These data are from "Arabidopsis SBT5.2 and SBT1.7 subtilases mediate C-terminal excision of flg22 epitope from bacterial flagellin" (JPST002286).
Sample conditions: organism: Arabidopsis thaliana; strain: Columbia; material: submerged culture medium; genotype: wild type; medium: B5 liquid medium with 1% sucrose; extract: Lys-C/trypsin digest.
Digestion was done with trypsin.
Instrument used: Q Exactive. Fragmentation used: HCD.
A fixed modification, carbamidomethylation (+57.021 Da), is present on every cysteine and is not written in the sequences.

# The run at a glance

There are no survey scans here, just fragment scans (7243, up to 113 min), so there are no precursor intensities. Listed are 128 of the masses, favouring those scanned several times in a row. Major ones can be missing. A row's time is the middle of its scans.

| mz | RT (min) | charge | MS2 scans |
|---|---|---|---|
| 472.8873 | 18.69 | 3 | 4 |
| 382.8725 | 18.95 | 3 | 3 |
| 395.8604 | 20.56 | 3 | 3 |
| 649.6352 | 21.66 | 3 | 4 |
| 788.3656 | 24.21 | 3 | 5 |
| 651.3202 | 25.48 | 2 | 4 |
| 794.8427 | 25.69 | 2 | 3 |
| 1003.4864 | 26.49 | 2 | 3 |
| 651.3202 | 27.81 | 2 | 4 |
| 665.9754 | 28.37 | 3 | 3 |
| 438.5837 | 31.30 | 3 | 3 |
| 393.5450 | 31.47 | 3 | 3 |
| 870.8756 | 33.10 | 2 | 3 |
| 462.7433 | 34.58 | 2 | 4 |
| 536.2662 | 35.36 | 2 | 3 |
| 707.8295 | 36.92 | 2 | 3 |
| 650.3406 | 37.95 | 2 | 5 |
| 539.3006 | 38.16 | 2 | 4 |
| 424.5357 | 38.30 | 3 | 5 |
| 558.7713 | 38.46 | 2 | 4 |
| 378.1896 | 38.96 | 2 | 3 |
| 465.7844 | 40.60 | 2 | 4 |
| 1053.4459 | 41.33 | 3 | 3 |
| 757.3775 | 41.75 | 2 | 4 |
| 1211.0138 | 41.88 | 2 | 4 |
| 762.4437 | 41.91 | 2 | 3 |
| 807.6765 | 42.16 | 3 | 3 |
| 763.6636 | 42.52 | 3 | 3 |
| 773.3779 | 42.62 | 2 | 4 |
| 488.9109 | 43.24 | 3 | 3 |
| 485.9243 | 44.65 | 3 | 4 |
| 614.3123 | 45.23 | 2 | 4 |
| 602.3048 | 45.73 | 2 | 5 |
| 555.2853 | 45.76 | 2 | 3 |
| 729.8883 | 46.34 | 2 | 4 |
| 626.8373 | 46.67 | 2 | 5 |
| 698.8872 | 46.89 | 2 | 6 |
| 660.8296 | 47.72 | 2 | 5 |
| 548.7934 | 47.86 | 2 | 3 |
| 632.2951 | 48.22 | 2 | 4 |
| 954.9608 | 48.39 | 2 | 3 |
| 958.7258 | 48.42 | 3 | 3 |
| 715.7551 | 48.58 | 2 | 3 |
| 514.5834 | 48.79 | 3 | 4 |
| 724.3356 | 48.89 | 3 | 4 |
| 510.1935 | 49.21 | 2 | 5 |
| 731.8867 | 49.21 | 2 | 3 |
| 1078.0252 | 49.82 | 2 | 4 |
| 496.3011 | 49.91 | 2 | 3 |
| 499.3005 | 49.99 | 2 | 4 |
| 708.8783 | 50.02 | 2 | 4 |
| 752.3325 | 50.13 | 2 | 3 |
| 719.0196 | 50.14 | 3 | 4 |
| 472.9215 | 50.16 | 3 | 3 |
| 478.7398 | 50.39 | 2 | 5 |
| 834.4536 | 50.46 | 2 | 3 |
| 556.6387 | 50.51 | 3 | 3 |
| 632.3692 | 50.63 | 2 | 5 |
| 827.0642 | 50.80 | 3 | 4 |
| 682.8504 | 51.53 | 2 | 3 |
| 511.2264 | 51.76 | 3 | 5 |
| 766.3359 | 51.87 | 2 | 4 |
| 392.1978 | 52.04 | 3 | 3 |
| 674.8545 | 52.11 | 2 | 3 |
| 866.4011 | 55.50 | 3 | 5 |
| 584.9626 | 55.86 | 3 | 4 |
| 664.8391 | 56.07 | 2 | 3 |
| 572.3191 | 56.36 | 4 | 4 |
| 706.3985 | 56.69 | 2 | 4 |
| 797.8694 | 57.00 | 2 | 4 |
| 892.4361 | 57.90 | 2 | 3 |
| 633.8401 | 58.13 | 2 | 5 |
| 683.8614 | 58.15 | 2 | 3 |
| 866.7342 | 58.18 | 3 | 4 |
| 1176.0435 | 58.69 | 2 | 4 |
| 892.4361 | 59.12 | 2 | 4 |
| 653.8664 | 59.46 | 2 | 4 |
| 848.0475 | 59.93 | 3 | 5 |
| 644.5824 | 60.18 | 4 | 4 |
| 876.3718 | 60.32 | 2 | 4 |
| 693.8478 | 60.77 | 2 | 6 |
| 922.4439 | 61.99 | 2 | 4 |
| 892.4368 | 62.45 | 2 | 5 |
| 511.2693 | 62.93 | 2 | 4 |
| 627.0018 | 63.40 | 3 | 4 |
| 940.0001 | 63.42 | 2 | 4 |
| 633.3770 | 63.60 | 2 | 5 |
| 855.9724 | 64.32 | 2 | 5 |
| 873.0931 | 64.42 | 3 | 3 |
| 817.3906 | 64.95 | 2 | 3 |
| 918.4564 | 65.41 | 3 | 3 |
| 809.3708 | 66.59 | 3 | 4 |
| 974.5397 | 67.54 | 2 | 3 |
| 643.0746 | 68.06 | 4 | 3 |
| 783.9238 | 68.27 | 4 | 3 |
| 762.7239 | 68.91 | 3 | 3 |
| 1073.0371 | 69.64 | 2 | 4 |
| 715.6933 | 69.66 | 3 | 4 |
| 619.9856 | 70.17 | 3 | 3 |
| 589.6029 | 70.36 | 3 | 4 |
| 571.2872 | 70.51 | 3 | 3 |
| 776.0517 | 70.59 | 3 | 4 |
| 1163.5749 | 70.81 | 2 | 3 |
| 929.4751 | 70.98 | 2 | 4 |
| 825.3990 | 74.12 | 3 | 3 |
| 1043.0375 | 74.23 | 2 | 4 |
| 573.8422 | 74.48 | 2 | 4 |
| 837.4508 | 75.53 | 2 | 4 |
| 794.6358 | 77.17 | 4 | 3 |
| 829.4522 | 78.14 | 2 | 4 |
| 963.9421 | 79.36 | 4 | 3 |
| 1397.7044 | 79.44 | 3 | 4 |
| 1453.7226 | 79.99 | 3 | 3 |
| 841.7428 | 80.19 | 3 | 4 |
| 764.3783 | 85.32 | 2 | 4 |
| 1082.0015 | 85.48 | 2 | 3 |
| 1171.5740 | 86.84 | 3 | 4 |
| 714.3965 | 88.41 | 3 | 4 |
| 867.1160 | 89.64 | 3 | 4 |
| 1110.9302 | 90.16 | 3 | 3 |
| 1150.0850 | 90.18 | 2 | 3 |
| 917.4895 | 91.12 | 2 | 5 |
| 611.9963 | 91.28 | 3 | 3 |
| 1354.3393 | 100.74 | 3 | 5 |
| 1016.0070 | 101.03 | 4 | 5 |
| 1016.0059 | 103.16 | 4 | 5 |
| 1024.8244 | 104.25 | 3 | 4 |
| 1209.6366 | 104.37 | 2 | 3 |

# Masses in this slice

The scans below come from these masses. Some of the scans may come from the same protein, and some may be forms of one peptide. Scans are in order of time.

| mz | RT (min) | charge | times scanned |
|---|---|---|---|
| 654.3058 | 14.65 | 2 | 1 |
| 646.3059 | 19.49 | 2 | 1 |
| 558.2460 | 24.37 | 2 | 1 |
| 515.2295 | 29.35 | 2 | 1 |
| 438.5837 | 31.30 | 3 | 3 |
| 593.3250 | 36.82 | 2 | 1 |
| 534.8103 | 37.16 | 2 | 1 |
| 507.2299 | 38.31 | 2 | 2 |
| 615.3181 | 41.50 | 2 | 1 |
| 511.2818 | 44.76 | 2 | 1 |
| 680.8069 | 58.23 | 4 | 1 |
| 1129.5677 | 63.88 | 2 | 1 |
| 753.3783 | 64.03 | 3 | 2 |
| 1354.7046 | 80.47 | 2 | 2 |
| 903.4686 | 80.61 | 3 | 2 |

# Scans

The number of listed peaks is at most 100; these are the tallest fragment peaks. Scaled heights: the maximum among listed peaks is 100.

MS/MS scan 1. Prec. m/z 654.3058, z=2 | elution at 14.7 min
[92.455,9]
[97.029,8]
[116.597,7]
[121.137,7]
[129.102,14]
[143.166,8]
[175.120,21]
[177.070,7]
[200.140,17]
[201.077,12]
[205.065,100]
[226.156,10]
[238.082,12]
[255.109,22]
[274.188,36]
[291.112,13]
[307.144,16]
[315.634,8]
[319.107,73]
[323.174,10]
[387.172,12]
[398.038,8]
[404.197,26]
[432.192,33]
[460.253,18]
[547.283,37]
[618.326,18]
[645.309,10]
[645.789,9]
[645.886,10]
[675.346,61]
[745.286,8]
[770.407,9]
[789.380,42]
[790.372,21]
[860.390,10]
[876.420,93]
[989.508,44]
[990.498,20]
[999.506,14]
Top hit: M(ox)GNISNGASGEVR
Match confidence: confident
Source protein: Peroxidase 59 (PER59, Q39034, Arabidopsis thaliana)
What each peak is: 175.120 is y1 | 177.070 is a2 | 205.065 is b2 | 255.109 is b3-CH4SO | 274.188 is y2 | 291.112 is a3 | 319.107 is b3 | 404.197 is a4 | 432.192 is b4 | 460.253 is y4 | 547.283 is y5 | 618.326 is y6 | 645.309 is precursor-H2O^2+ | 645.789 is precursor-NH3^2+ | 675.346 is y7 | 789.380 is y8 | 876.420 is y9 | 989.508 is y10

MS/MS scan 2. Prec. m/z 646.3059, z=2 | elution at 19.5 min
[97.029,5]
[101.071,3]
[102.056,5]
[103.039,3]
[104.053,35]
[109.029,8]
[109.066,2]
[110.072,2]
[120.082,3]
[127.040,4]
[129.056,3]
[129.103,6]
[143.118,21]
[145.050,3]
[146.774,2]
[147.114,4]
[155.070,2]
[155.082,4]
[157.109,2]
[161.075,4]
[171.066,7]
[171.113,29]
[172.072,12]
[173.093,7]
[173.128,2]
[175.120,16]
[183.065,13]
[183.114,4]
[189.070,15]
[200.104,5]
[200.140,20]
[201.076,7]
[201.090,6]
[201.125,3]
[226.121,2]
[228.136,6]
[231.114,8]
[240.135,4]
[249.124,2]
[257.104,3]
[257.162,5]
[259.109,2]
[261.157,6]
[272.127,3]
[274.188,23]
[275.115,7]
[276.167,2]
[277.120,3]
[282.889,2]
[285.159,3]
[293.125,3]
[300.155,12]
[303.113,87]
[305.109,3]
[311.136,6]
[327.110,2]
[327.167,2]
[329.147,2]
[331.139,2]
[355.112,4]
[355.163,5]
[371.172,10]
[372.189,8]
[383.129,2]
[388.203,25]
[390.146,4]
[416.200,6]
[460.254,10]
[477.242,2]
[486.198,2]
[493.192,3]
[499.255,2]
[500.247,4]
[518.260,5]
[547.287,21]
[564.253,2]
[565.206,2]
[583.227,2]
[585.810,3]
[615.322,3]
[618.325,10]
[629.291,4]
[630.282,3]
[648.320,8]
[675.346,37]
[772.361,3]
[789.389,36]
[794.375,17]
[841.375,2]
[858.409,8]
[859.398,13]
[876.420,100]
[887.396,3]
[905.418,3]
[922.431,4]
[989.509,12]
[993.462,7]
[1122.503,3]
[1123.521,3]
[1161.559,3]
Against scan 1, this peptide measures about 16.00 Da lighter. Shared peaks include scan 1's y2, y4, y5, y6, y7, y8, y9 and y10. Moved by the same mass: scan 1's b2 to 189.070, b3 to 303.113, b4 to 416.200.
Top hit: MGNISNGASGEVR
Match confidence: confident
Source protein: Peroxidase 59 (PER59, Q39034, Arabidopsis thaliana)
What each peak is: 102.056 is immonium E | 104.053 is immonium M | 157.109 is y1-H2O | 161.075 is a2 | 172.072 is int GN | 173.128 is int IS-CO | 175.120 is y1 | 183.114 is int IS-H2O | 189.070 is b2 | 200.140 is int NI-CO | 201.125 is int IS | 228.136 is int NI | 257.162 is y2-NH3 | 274.188 is y2 | 275.115 is a3 | 285.159 is int GNI | 303.113 is b3 | 372.189 is int GNIS | 388.203 is a4 | 416.200 is b4 | 460.254 is y4 | 547.287 is y5 | 618.325 is y6 | 675.346 is y7 | 772.361 is y8-NH3 | 789.389 is y8 | 858.409 is y9-H2O | 859.398 is y9-NH3 | 876.420 is y9 | 989.509 is y10

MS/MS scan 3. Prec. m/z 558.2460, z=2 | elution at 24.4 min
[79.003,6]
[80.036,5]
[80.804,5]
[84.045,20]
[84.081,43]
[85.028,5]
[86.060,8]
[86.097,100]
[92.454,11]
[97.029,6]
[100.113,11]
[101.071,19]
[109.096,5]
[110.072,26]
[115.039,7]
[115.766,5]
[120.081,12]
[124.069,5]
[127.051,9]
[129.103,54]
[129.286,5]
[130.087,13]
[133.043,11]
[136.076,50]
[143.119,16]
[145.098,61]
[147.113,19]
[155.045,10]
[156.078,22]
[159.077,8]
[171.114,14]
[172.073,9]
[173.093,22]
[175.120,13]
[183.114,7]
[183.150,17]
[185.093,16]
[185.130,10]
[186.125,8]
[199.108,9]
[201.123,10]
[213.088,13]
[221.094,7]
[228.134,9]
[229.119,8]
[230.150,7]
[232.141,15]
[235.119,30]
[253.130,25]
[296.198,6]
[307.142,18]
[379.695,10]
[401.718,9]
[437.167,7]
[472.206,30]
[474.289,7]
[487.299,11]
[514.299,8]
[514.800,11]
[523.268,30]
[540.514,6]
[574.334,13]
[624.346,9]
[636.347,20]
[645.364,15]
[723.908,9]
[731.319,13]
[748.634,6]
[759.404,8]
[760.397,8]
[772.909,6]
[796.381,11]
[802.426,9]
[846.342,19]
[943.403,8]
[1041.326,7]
Top hit: TAPDNFYCK
Match confidence: confident
Source protein: Alanine aminotransferase 1, mitochondrial (ALAAT1, F4I7I0, Arabidopsis thaliana)
What each peak is: 84.081 is immonium K-NH3 | 120.081 is immonium F | 129.103 is y1-H2O | 130.087 is y1-NH3 | 133.043 is immonium C(cam) | 136.076 is immonium Y | 145.098 is a2 | 147.113 is y1 | 173.093 is b2 | 307.142 is y2 | 472.206 is y7^2+ | 731.319 is y5 | 846.342 is y6 | 943.403 is y7

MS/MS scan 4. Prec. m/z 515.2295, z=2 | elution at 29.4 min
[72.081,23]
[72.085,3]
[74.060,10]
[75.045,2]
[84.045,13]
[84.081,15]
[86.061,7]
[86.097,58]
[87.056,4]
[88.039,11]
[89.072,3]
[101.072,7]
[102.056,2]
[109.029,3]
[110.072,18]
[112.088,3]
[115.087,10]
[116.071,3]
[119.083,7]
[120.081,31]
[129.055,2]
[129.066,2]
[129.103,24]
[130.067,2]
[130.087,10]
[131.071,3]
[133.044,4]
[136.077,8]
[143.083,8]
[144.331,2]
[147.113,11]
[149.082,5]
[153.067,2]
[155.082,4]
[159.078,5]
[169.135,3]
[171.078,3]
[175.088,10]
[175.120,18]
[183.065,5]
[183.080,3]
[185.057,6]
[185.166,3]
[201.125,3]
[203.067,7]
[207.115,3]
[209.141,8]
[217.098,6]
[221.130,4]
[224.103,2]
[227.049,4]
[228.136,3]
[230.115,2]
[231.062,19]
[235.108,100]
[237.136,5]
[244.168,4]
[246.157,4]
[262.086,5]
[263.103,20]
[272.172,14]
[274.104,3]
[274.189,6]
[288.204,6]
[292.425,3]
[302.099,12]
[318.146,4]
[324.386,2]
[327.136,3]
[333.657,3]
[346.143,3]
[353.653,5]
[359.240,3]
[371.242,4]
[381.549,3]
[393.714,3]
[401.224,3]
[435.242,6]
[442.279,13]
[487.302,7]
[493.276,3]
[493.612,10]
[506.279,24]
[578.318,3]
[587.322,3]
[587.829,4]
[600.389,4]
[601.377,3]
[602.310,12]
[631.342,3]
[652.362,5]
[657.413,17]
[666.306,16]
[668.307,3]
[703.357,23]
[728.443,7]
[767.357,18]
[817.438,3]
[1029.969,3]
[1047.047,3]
Top hit: DFTCAM(ox)IR
Match confidence: confident
Source protein: Peroxidase 59 (PER59, Q39034, Arabidopsis thaliana)
What each peak is: 74.060 is immonium T | 86.097 is immonium L/I | 88.039 is a1 | 112.088 is immonium R-NH3 | 120.081 is immonium F | 133.044 is immonium C(cam) | 175.120 is y1 | 235.108 is a2 | 263.103 is b2 | 288.204 is y2 | 333.657 is y5^2+ | 346.143 is b3-H2O | 371.242 is y3-CH4SO | 435.242 is y3 | 442.279 is y4-CH4SO | 506.279 is y4 | 602.310 is y5-CH4SO | 666.306 is y5 | 703.357 is y6-CH4SO | 767.357 is y6

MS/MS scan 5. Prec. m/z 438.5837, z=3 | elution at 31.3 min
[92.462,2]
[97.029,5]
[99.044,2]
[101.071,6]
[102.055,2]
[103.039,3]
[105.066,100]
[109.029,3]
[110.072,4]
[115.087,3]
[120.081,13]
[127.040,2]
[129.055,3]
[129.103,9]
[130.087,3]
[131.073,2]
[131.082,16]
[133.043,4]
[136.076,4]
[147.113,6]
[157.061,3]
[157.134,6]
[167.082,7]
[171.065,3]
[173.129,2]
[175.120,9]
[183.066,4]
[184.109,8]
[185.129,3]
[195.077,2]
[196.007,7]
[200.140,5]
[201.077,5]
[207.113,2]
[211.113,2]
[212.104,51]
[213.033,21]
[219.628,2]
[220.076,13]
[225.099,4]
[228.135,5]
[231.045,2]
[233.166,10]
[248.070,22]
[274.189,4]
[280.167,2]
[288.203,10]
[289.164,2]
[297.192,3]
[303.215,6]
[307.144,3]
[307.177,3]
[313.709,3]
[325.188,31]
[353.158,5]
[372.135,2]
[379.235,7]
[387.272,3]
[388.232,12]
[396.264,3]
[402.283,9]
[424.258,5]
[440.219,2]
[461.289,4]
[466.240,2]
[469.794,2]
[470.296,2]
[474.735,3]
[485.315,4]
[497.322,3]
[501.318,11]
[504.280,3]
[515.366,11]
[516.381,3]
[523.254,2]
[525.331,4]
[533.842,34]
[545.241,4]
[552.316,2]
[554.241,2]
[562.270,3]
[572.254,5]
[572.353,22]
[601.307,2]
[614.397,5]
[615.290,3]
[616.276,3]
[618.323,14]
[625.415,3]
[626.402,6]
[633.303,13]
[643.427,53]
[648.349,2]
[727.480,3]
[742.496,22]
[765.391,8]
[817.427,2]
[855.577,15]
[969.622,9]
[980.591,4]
Top hit: SCPNLVQIVRK
Match confidence: confident
Source protein: Peroxidase 59 (PER59, Q39034, Arabidopsis thaliana)
What each peak is: 101.071 is immonium Q | 129.103 is y1-H2O | 130.087 is y1-NH3 | 133.043 is immonium C(cam) | 147.113 is y1 | 220.076 is a2 | 248.070 is b2 | 303.215 is y2 | 325.188 is int PNL | 372.135 is int CPN | 402.283 is y3 | 424.258 is int PNLV | 485.315 is y8^2+ | 497.322 is int QIVR | 515.366 is y4 | 525.331 is y9-NH3^2+ | 533.842 is y9^2+ | 552.316 is int PNLVQ | 554.241 is b5-H2O | 572.254 is b5 | 626.402 is y5-NH3 | 643.427 is y5 | 742.496 is y6 | 855.577 is y7 | 969.622 is y8

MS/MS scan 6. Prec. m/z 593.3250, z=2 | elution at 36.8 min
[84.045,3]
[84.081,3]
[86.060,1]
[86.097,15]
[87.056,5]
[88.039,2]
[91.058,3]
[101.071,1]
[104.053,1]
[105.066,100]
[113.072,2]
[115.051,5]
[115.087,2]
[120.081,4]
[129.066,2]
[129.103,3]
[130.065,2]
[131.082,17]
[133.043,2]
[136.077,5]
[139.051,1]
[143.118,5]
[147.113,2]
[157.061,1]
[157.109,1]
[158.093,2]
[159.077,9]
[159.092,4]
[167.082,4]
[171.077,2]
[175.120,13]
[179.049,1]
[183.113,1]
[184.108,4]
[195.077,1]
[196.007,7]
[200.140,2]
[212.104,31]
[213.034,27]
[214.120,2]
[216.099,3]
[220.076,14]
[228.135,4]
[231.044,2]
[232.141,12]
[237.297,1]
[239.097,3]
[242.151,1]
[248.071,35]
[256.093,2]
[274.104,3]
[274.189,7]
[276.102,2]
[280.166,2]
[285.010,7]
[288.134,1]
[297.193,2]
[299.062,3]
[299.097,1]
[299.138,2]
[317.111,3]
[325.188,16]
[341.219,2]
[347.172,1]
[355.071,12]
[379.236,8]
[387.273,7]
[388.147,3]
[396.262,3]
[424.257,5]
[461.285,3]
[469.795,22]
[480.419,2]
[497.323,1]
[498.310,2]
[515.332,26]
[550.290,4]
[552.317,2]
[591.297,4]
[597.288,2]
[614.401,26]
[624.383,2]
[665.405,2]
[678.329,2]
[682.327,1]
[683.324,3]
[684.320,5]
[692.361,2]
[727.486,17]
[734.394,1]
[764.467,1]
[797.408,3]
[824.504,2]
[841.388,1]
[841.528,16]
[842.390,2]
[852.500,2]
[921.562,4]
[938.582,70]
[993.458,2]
Against scan 5, the neutral mass is about 128.09 Da lighter. The peaks in common include scan 5's b2. Moved by the same mass: scan 5's y2 to 175.120 (y1 here), y3 to 274.189 (y2 here), y4 to 387.273 (y3 here), y5 to 515.332 (y4 here), y6 to 614.401 (y5 here).
Top hit: SCPNLVQIVR
Match confidence: confident
Source protein: Peroxidase 59 (PER59, Q39034, Arabidopsis thaliana)
What each peak is: 84.045 is immonium Q-NH3 | 86.097 is immonium L/I | 87.056 is immonium N | 101.071 is immonium Q | 133.043 is immonium C(cam) | 157.109 is y1-H2O | 158.093 is y1-NH3 | 175.120 is y1 | 184.108 is int PN-CO | 200.140 is int NL-CO | 212.104 is int PN | 220.076 is a2 | 228.135 is int NL | 242.151 is int QI | 248.071 is b2 | 274.189 is y2 | 325.188 is int PNL | 341.219 is int LVQ | 387.273 is y3 | 424.257 is int PNLV | 461.285 is y8-NH3^2+ | 469.795 is y8^2+ | 497.323 is y4-H2O | 498.310 is y4-NH3 | 515.332 is y4 | 552.317 is int PNLVQ | 614.401 is y5 | 665.405 is int PNLVQI | 727.486 is y6 | 824.504 is y7-NH3 | 841.528 is y7 | 921.562 is y8-NH3 | 938.582 is y8

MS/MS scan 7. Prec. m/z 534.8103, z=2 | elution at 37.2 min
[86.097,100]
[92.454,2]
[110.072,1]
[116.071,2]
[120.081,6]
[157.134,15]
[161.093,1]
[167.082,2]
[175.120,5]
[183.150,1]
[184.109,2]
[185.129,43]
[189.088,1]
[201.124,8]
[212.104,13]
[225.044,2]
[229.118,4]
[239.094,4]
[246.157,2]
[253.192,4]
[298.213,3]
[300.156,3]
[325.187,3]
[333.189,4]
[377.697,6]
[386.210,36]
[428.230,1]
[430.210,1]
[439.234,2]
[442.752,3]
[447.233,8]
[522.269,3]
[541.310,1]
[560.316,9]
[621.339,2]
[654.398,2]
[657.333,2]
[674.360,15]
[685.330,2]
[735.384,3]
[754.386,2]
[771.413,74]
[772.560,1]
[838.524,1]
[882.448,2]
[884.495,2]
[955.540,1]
Top hit: LAIPNINSAR
Match confidence: confident
Source protein: Peroxidase 59 (PER59, Q39034, Arabidopsis thaliana)
What each peak is: 86.097 is immonium L/I | 157.134 is a2 | 175.120 is y1 | 184.109 is int PN-CO | 185.129 is b2 | 212.104 is int PN | 246.157 is y2 | 298.213 is b3 | 325.187 is int IPN | 333.189 is y3 | 377.697 is y7-NH3^2+ | 386.210 is y7^2+ | 430.210 is y4-NH3 | 439.234 is int PNIN | 442.752 is y8^2+ | 447.233 is y4 | 560.316 is y5 | 657.333 is y6-NH3 | 674.360 is y6 | 754.386 is y7-NH3 | 771.413 is y7 | 884.495 is y8 | 955.540 is y9
Further peaks fit a co-eluting peptide: STFNVEFAR, 2+, precursor 535.77. Ions: 189.088 is b2 | 522.269 is y4 | 621.339 is y5 | 735.384 is y6 | 882.448 is y7

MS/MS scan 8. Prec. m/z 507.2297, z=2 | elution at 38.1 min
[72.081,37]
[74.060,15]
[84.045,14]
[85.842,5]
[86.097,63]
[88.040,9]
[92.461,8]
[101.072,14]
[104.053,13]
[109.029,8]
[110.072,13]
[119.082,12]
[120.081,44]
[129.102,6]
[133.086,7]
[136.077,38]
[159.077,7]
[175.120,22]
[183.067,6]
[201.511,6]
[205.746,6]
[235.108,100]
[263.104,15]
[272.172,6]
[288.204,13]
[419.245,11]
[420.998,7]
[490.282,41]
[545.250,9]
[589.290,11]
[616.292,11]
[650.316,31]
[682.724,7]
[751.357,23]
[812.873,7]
Compared with scan 4, the neutral mass is about 16.00 Da lighter. Shared peaks include that scan's b2, y1 and y2. Shifted by that mass: that scan's y3 to 419.245, y4 to 490.282, y5 to 650.316, y6 to 751.357.
Top hit: DFTCAMIR
Match confidence: confident
Source protein: Peroxidase 59 (PER59, Q39034, Arabidopsis thaliana)
What each peak is: 74.060 is immonium T | 86.097 is immonium L/I | 88.040 is a1 | 104.053 is immonium M | 120.081 is immonium F | 175.120 is y1 | 235.108 is a2 | 263.104 is b2 | 288.204 is y2 | 419.245 is y3 | 490.282 is y4 | 650.316 is y5 | 751.357 is y6

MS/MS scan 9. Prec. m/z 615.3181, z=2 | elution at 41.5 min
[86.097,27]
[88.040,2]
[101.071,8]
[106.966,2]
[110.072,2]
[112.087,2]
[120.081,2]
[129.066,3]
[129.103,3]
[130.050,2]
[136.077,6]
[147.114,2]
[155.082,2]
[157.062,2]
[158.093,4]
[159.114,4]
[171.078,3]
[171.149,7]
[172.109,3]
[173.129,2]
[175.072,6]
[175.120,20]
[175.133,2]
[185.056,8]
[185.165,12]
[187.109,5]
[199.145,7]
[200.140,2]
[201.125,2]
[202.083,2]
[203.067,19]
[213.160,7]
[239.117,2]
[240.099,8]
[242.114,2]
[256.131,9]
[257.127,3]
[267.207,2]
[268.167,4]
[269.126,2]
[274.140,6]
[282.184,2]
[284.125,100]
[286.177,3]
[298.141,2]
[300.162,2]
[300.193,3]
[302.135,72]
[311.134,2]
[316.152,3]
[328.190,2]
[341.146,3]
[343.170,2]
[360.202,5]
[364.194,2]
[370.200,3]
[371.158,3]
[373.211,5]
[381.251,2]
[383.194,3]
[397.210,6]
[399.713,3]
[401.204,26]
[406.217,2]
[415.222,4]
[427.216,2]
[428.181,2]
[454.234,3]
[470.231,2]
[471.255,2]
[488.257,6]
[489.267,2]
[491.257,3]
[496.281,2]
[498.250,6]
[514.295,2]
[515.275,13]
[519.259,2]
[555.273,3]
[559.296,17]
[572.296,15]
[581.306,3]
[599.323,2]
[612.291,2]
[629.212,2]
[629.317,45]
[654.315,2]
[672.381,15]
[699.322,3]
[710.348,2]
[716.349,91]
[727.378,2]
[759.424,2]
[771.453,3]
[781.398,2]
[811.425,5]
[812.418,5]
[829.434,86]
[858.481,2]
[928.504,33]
Top hit: DSVVLSGGPGWR
Match confidence: confident
Source protein: Peroxidase 59 (PER59, Q39034, Arabidopsis thaliana)
What each peak is: 86.097 is immonium L/I | 88.040 is a1 | 112.087 is immonium R-NH3 | 155.082 is int GP | 158.093 is y1-NH3 | 159.114 is int SV-CO | 171.149 is int VV-CO | 173.129 is int LS-CO | 175.072 is a2 | 175.120 is y1 | 185.056 is b2-H2O | 185.165 is int VL-CO | 187.109 is int SV | 199.145 is int VV | 201.125 is int LS | 202.083 is int SGG | 203.067 is b2 | 213.160 is int VL | 268.167 is int SVV-H2O | 269.126 is int GGPG | 274.140 is a3 | 282.184 is int VLS-H2O | 284.125 is b3-H2O | 286.177 is int SVV | 300.193 is int VLS | 302.135 is b3 | 373.211 is a4 | 383.194 is b4-H2O | 401.204 is b4 | 406.217 is y8-H2O^2+ | 415.222 is y8^2+ | 496.281 is b5-H2O | 498.250 is y4-NH3 | 515.275 is y4 | 555.273 is y5-NH3 | 572.296 is y5 | 612.291 is y6-NH3 | 629.317 is y6 | 699.322 is y7-NH3 | 716.349 is y7 | 811.425 is y8-H2O | 812.418 is b9 | 829.434 is y8 | 928.504 is y9

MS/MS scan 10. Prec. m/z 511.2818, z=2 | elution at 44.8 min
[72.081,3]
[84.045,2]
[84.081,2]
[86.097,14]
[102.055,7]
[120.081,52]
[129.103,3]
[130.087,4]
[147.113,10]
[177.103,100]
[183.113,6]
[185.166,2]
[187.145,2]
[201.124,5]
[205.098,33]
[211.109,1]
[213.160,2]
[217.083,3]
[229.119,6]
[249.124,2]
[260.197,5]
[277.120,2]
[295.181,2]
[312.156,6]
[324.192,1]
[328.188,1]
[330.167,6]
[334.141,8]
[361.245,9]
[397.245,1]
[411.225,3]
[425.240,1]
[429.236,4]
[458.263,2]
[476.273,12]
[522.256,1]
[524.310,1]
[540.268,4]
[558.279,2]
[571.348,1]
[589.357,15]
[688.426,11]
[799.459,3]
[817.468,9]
Top hit: GFEVIDTIK
Match confidence: confident
Source protein: Peroxidase 59 (PER59, Q39034, Arabidopsis thaliana)
What each peak is: 72.081 is immonium V | 84.045 is immonium E-H2O | 84.081 is immonium K-NH3 | 86.097 is immonium L/I | 102.055 is immonium E | 120.081 is immonium F | 129.103 is y1-H2O | 130.087 is y1-NH3 | 147.113 is y1 | 177.103 is a2 | 185.166 is int VI-CO | 201.124 is int EV-CO | 205.098 is b2 | 211.109 is int EV-H2O | 213.160 is int VI | 217.083 is int DT | 229.119 is int EV | 249.124 is int FE-CO | 260.197 is y2 | 277.120 is int FE | 295.181 is y5^2+ | 312.156 is int IDT-H2O | 328.188 is int VID | 330.167 is int IDT | 334.141 is b3 | 361.245 is y3 | 429.236 is int VIDT | 458.263 is y4-H2O | 476.273 is y4 | 571.348 is y5-H2O | 589.357 is y5 | 688.426 is y6 | 799.459 is y7-H2O | 817.468 is y7

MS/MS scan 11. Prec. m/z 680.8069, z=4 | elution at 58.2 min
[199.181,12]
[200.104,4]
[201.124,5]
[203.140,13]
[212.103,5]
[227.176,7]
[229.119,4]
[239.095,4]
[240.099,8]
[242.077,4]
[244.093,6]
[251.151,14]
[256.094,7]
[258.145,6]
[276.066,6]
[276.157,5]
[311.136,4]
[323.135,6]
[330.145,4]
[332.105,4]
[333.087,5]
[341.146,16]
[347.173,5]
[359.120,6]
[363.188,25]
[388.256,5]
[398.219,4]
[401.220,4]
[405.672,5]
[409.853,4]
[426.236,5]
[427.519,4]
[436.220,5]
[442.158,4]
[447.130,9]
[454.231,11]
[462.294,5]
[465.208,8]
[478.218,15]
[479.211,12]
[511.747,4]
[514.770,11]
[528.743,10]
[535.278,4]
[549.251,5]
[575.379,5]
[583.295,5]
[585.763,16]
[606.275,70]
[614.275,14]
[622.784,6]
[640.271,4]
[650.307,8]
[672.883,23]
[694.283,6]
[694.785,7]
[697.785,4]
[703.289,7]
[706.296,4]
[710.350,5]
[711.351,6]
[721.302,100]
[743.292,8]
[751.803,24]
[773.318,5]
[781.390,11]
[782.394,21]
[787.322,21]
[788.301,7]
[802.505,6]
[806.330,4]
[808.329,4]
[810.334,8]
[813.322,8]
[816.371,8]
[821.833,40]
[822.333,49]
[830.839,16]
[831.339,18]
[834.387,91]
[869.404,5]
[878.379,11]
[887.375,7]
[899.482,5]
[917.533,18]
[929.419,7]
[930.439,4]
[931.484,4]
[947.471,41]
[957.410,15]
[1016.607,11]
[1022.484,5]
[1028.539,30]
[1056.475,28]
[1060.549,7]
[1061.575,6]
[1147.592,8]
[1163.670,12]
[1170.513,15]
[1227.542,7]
Top hit: LHFHDCFVNGCDASLLLDGADSEK
Match confidence: confident
Source protein: Peroxidase 59 (PER59, Q39034, Arabidopsis thaliana)
What each peak is: 199.181 is int LL-CO | 201.124 is int SL | 227.176 is int LL | 229.119 is int LD | 244.093 is int DGA | 251.151 is b2 | 258.145 is y2-H2O | 276.066 is int DC | 276.157 is y2 | 332.105 is int NGC | 333.087 is int GCD | 359.120 is int DGAD | 363.188 is y3 | 398.219 is b3 | 405.672 is b6^2+ | 409.853 is b10^3+ | 447.130 is int NGCD | 478.218 is y4 | 479.211 is b7^2+ | 528.743 is b8^2+ | 535.278 is b4 | 549.251 is y5 | 585.763 is b9^2+ | 606.275 is y6 | 614.275 is b10^2+ | 650.307 is b5 | 694.283 is b11^2+ | 694.785 is b11^2+ iso1 | 703.289 is y7-H2O | 721.302 is y7 | 743.292 is b12-NH3^2+ | 751.803 is b12^2+ | 787.322 is b13^2+ | 810.334 is b6 | 816.371 is y8-H2O | 821.833 is b14-H2O^2+ | 822.333 is b14-NH3^2+ | 830.839 is b14^2+ | 831.339 is b14^2+ iso1 | 834.387 is y8 | 878.379 is b15-H2O^2+ | 887.375 is b15^2+ | 930.439 is y9-NH3 | 947.471 is y9 | 957.410 is b7 | 1056.475 is b8 | 1060.549 is y10 | 1147.592 is y11 | 1170.513 is b9 | 1227.542 is b10

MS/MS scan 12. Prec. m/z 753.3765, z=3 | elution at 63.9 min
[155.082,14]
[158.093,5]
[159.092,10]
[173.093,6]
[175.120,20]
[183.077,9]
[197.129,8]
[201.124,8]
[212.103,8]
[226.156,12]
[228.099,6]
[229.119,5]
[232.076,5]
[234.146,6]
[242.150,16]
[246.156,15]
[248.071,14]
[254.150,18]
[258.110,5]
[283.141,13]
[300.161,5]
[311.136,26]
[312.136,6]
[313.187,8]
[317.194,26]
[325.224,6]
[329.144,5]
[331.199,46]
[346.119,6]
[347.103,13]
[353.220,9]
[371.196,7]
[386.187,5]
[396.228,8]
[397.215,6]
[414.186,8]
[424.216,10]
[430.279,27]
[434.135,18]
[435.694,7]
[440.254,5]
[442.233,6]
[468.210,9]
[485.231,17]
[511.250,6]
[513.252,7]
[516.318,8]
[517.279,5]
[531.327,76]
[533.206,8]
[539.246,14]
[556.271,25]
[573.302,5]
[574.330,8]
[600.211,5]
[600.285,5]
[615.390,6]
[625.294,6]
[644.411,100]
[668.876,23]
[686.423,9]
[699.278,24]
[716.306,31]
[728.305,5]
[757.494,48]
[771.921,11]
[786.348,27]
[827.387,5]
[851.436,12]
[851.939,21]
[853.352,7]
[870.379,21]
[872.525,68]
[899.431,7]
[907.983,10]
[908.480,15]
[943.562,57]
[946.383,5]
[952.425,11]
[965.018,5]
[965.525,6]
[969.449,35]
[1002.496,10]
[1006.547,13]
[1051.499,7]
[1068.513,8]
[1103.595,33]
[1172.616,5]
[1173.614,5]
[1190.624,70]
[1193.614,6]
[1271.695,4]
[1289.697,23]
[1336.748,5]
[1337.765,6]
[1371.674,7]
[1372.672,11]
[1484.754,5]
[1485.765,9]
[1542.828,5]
Top hit: AAVENACPGVVSCADILTLAAR
Match confidence: fairly confident
Source protein: Peroxidase 59 (PER59, Q39034, Arabidopsis thaliana)
What each peak is: 155.082 is int PG | 158.093 is y1-NH3 | 175.120 is y1 | 201.124 is int VE-CO | 229.119 is int VE | 232.076 is int AC | 242.150 is b3 | 246.156 is y2 | 248.071 is int SC | 254.150 is int PGV | 317.194 is y3 | 346.119 is int NAC | 347.103 is int CAD | 353.220 is int PGVV | 371.196 is b4 | 430.279 is y4 | 434.135 is int SCAD | 440.254 is int PGVVS | 468.210 is b5-NH3 | 485.231 is b5 | 531.327 is y5 | 539.246 is b6-NH3 | 556.271 is b6 | 600.285 is int PGVVSC | 644.411 is y6 | 699.278 is b7-NH3 | 716.306 is b7 | 757.494 is y7 | 771.921 is y15^2+ | 851.939 is y16^2+ | 853.352 is b9-NH3 | 870.379 is b9 | 872.525 is y8 | 943.562 is y9 | 952.425 is b10-NH3 | 969.449 is b10 | 1051.499 is b11-NH3 | 1068.513 is b11 | 1103.595 is y10 | 1172.616 is y11-H2O | 1173.614 is y11-H2O iso1 | 1190.624 is y11 | 1271.695 is y12-H2O | 1289.697 is y12 | 1542.828 is y15

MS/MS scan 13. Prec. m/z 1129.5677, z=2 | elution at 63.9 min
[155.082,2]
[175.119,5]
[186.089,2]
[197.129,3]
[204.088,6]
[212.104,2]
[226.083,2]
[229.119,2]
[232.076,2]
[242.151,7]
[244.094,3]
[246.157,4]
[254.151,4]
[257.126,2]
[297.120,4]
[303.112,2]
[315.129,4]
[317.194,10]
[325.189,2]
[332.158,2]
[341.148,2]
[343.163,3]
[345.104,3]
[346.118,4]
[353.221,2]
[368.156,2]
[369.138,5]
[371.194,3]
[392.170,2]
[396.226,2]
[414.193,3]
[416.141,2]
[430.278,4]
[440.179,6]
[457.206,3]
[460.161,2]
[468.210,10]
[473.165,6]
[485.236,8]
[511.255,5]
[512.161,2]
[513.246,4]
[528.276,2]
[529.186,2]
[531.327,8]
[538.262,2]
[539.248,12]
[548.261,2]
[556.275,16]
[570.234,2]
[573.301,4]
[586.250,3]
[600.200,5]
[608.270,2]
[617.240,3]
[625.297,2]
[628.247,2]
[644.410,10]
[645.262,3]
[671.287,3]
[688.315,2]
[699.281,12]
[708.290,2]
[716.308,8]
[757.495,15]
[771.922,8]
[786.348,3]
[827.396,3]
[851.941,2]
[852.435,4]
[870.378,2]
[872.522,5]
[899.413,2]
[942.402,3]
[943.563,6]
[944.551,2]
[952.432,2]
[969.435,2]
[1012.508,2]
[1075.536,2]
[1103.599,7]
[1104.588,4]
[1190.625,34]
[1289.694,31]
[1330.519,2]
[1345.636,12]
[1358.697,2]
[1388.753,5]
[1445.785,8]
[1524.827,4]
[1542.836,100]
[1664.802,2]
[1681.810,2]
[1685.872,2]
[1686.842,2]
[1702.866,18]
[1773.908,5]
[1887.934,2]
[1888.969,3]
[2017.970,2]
Same neutral mass as scan 12, at another charge and at about the same time. Recurring here: scan 12's y8, y9, y10, y11, y12, y15, y15^2+ and y16^2+.
Top hit: AAVENACPGVVSCADILTLAAR
Match confidence: confident
Source protein: Peroxidase 59 (PER59, Q39034, Arabidopsis thaliana)
What each peak is: 155.082 is int PG | 175.119 is y1 | 186.089 is int NA | 226.083 is int EN-H2O | 229.119 is int VE | 232.076 is int AC | 242.151 is b3 | 244.094 is int EN | 246.157 is y2 | 254.151 is int PGV | 297.120 is int ENA-H2O | 315.129 is int ENA | 317.194 is y3 | 343.163 is int VEN | 346.118 is int NAC | 353.221 is int PGVV | 371.194 is b4 | 430.278 is y4 | 468.210 is b5-NH3 | 485.236 is b5 | 528.276 is a6 | 531.327 is y5 | 538.262 is b6-H2O | 539.248 is b6-NH3 | 556.275 is b6 | 644.410 is y6 | 688.315 is a7 | 699.281 is b7-NH3 | 716.308 is b7 | 757.495 is y7 | 771.922 is y15^2+ | 851.941 is y16^2+ | 852.435 is y16^2+ iso1 | 870.378 is b9 | 872.522 is y8 | 943.563 is y9 | 1103.599 is y10 | 1190.625 is y11 | 1289.694 is y12 | 1388.753 is y13 | 1445.785 is y14 | 1524.827 is y15-H2O | 1542.836 is y15 | 1702.866 is y16 | 1773.908 is y17 | 1887.934 is y18

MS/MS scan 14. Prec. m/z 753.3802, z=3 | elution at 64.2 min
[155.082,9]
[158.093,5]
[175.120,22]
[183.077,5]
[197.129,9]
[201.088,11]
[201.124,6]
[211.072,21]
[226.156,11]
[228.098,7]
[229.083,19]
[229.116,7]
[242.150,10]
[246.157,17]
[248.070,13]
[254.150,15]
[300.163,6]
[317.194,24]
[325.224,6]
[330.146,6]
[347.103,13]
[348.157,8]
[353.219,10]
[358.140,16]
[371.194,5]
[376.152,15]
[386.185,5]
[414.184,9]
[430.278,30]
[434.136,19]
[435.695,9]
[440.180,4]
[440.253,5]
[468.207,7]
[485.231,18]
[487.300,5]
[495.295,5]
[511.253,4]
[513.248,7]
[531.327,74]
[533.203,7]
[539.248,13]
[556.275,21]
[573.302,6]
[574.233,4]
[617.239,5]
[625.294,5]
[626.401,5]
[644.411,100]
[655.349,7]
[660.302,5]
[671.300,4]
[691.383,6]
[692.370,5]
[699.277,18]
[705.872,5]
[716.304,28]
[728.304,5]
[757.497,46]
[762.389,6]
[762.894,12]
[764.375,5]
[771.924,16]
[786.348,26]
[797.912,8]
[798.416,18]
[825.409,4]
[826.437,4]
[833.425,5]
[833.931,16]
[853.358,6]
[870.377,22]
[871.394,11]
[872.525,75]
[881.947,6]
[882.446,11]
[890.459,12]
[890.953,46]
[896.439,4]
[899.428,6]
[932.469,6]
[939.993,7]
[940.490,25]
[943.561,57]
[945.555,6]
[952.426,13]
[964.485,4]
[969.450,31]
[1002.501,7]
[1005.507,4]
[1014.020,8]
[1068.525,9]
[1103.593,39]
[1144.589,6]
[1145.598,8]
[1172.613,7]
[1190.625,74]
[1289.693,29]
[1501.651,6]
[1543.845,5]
Same neutral mass as scan 13, at another charge and at about the same time. Recurring here: that scan's y6, y7, y8, y9, y10, y11, y12 and y15^2+.
Top hit: AAVENACPGVVSCADILTLAAR
Match confidence: confident
Source protein: Peroxidase 59 (PER59, Q39034, Arabidopsis thaliana)
What each peak is: 155.082 is int PG | 158.093 is y1-NH3 | 175.120 is y1 | 242.150 is b3 | 246.157 is y2 | 248.070 is int SC | 254.150 is int PGV | 317.194 is y3 | 347.103 is int CAD | 353.219 is int PGVV | 371.194 is b4 | 414.184 is int CPGV | 430.278 is y4 | 434.136 is int SCAD | 440.253 is int PGVVS | 468.207 is b5-NH3 | 531.327 is y5 | 539.248 is b6-NH3 | 556.275 is b6 | 626.401 is y6-H2O | 644.411 is y6 | 699.277 is b7-NH3 | 716.304 is b7 | 757.497 is y7 | 771.924 is y15^2+ | 853.358 is b9-NH3 | 870.377 is b9 | 872.525 is y8 | 943.561 is y9 | 952.426 is b10-NH3 | 969.450 is b10 | 1068.525 is b11 | 1103.593 is y10 | 1172.613 is y11-H2O | 1190.625 is y11 | 1289.693 is y12 | 1501.651 is b15

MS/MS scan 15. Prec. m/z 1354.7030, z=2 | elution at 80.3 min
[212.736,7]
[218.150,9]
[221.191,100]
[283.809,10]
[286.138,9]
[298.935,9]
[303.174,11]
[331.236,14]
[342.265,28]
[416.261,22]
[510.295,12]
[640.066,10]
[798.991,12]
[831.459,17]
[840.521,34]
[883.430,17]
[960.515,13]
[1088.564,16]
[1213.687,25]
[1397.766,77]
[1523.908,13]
Top hit: DGLVANQNSANNLPSPFEPLDAIIAK
Match confidence: tentative
Source protein: Peroxidase 59 (PER59, Q39034, Arabidopsis thaliana), if the peptide is right
What each peak is: 218.150 is y2 | 286.138 is b3 | 331.236 is y3 | 510.295 is int PLDAI | 840.521 is y8 | 1213.687 is y11 | 1397.766 is y13

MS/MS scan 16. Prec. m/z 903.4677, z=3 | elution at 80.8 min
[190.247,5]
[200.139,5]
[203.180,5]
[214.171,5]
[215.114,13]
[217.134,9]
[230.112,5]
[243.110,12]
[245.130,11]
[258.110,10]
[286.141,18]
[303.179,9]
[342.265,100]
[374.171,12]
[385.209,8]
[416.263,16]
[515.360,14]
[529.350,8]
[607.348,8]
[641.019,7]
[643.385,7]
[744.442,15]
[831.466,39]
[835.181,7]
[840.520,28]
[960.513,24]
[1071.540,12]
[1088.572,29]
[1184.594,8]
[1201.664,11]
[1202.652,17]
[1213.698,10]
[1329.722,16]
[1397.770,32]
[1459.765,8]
Top hit: DGLVANQNSANNLPSPFEPLDAIIAK
Match confidence: tentative
Source protein: Peroxidase 59 (PER59, Q39034, Arabidopsis thaliana), if the peptide is right
What each peak is: 200.139 is y2-H2O | 286.141 is b3 | 374.171 is int PFE | 385.209 is b4 | 515.360 is y5 | 607.348 is y11^2+ | 840.520 is y8 | 1213.698 is y11 | 1397.770 is y13

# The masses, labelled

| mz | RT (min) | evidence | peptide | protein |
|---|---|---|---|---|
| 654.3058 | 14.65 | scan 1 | M(ox)GNISNGASGEVR | PER59 |
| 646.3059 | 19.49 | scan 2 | MGNISNGASGEVR | PER59 |
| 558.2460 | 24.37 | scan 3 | TAPDNFYCK | ALAAT1 |
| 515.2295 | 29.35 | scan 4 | DFTCAM(ox)IR | PER59 |
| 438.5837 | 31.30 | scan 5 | SCPNLVQIVRK | PER59 |
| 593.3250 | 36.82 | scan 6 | SCPNLVQIVR | PER59 |
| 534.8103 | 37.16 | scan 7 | LAIPNINSAR | PER59 |
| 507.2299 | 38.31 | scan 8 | DFTCAMIR | PER59 |
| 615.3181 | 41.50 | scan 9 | DSVVLSGGPGWR | PER59 |
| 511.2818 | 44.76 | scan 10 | GFEVIDTIK | PER59 |
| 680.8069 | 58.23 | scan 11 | LHFHDCFVNGCDASLLLDGADSEK | PER59 |
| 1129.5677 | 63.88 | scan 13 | AAVENACPGVVSCADILTLAAR | PER59 |
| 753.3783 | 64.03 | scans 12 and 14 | AAVENACPGVVSCADILTLAAR | PER59 |
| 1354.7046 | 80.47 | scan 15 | DGLVANQNSANNLPSPFEPLDAIIAK (uncertain) | PER59, if the peptide is right |
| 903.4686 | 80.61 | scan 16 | DGLVANQNSANNLPSPFEPLDAIIAK (uncertain) | PER59, if the peptide is right |

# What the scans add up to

- Scans 1, 2, 4, 5, 6, 7, 8, 9, 10, 11, 12, 13 and 14: 9 peptides of Peroxidase 59 (PER59, Q39034, Arabidopsis thaliana). These scans cover residues 38-48, 67-143 and 300-320 of its 328 residues. Scans 15 and 16 may belong here too.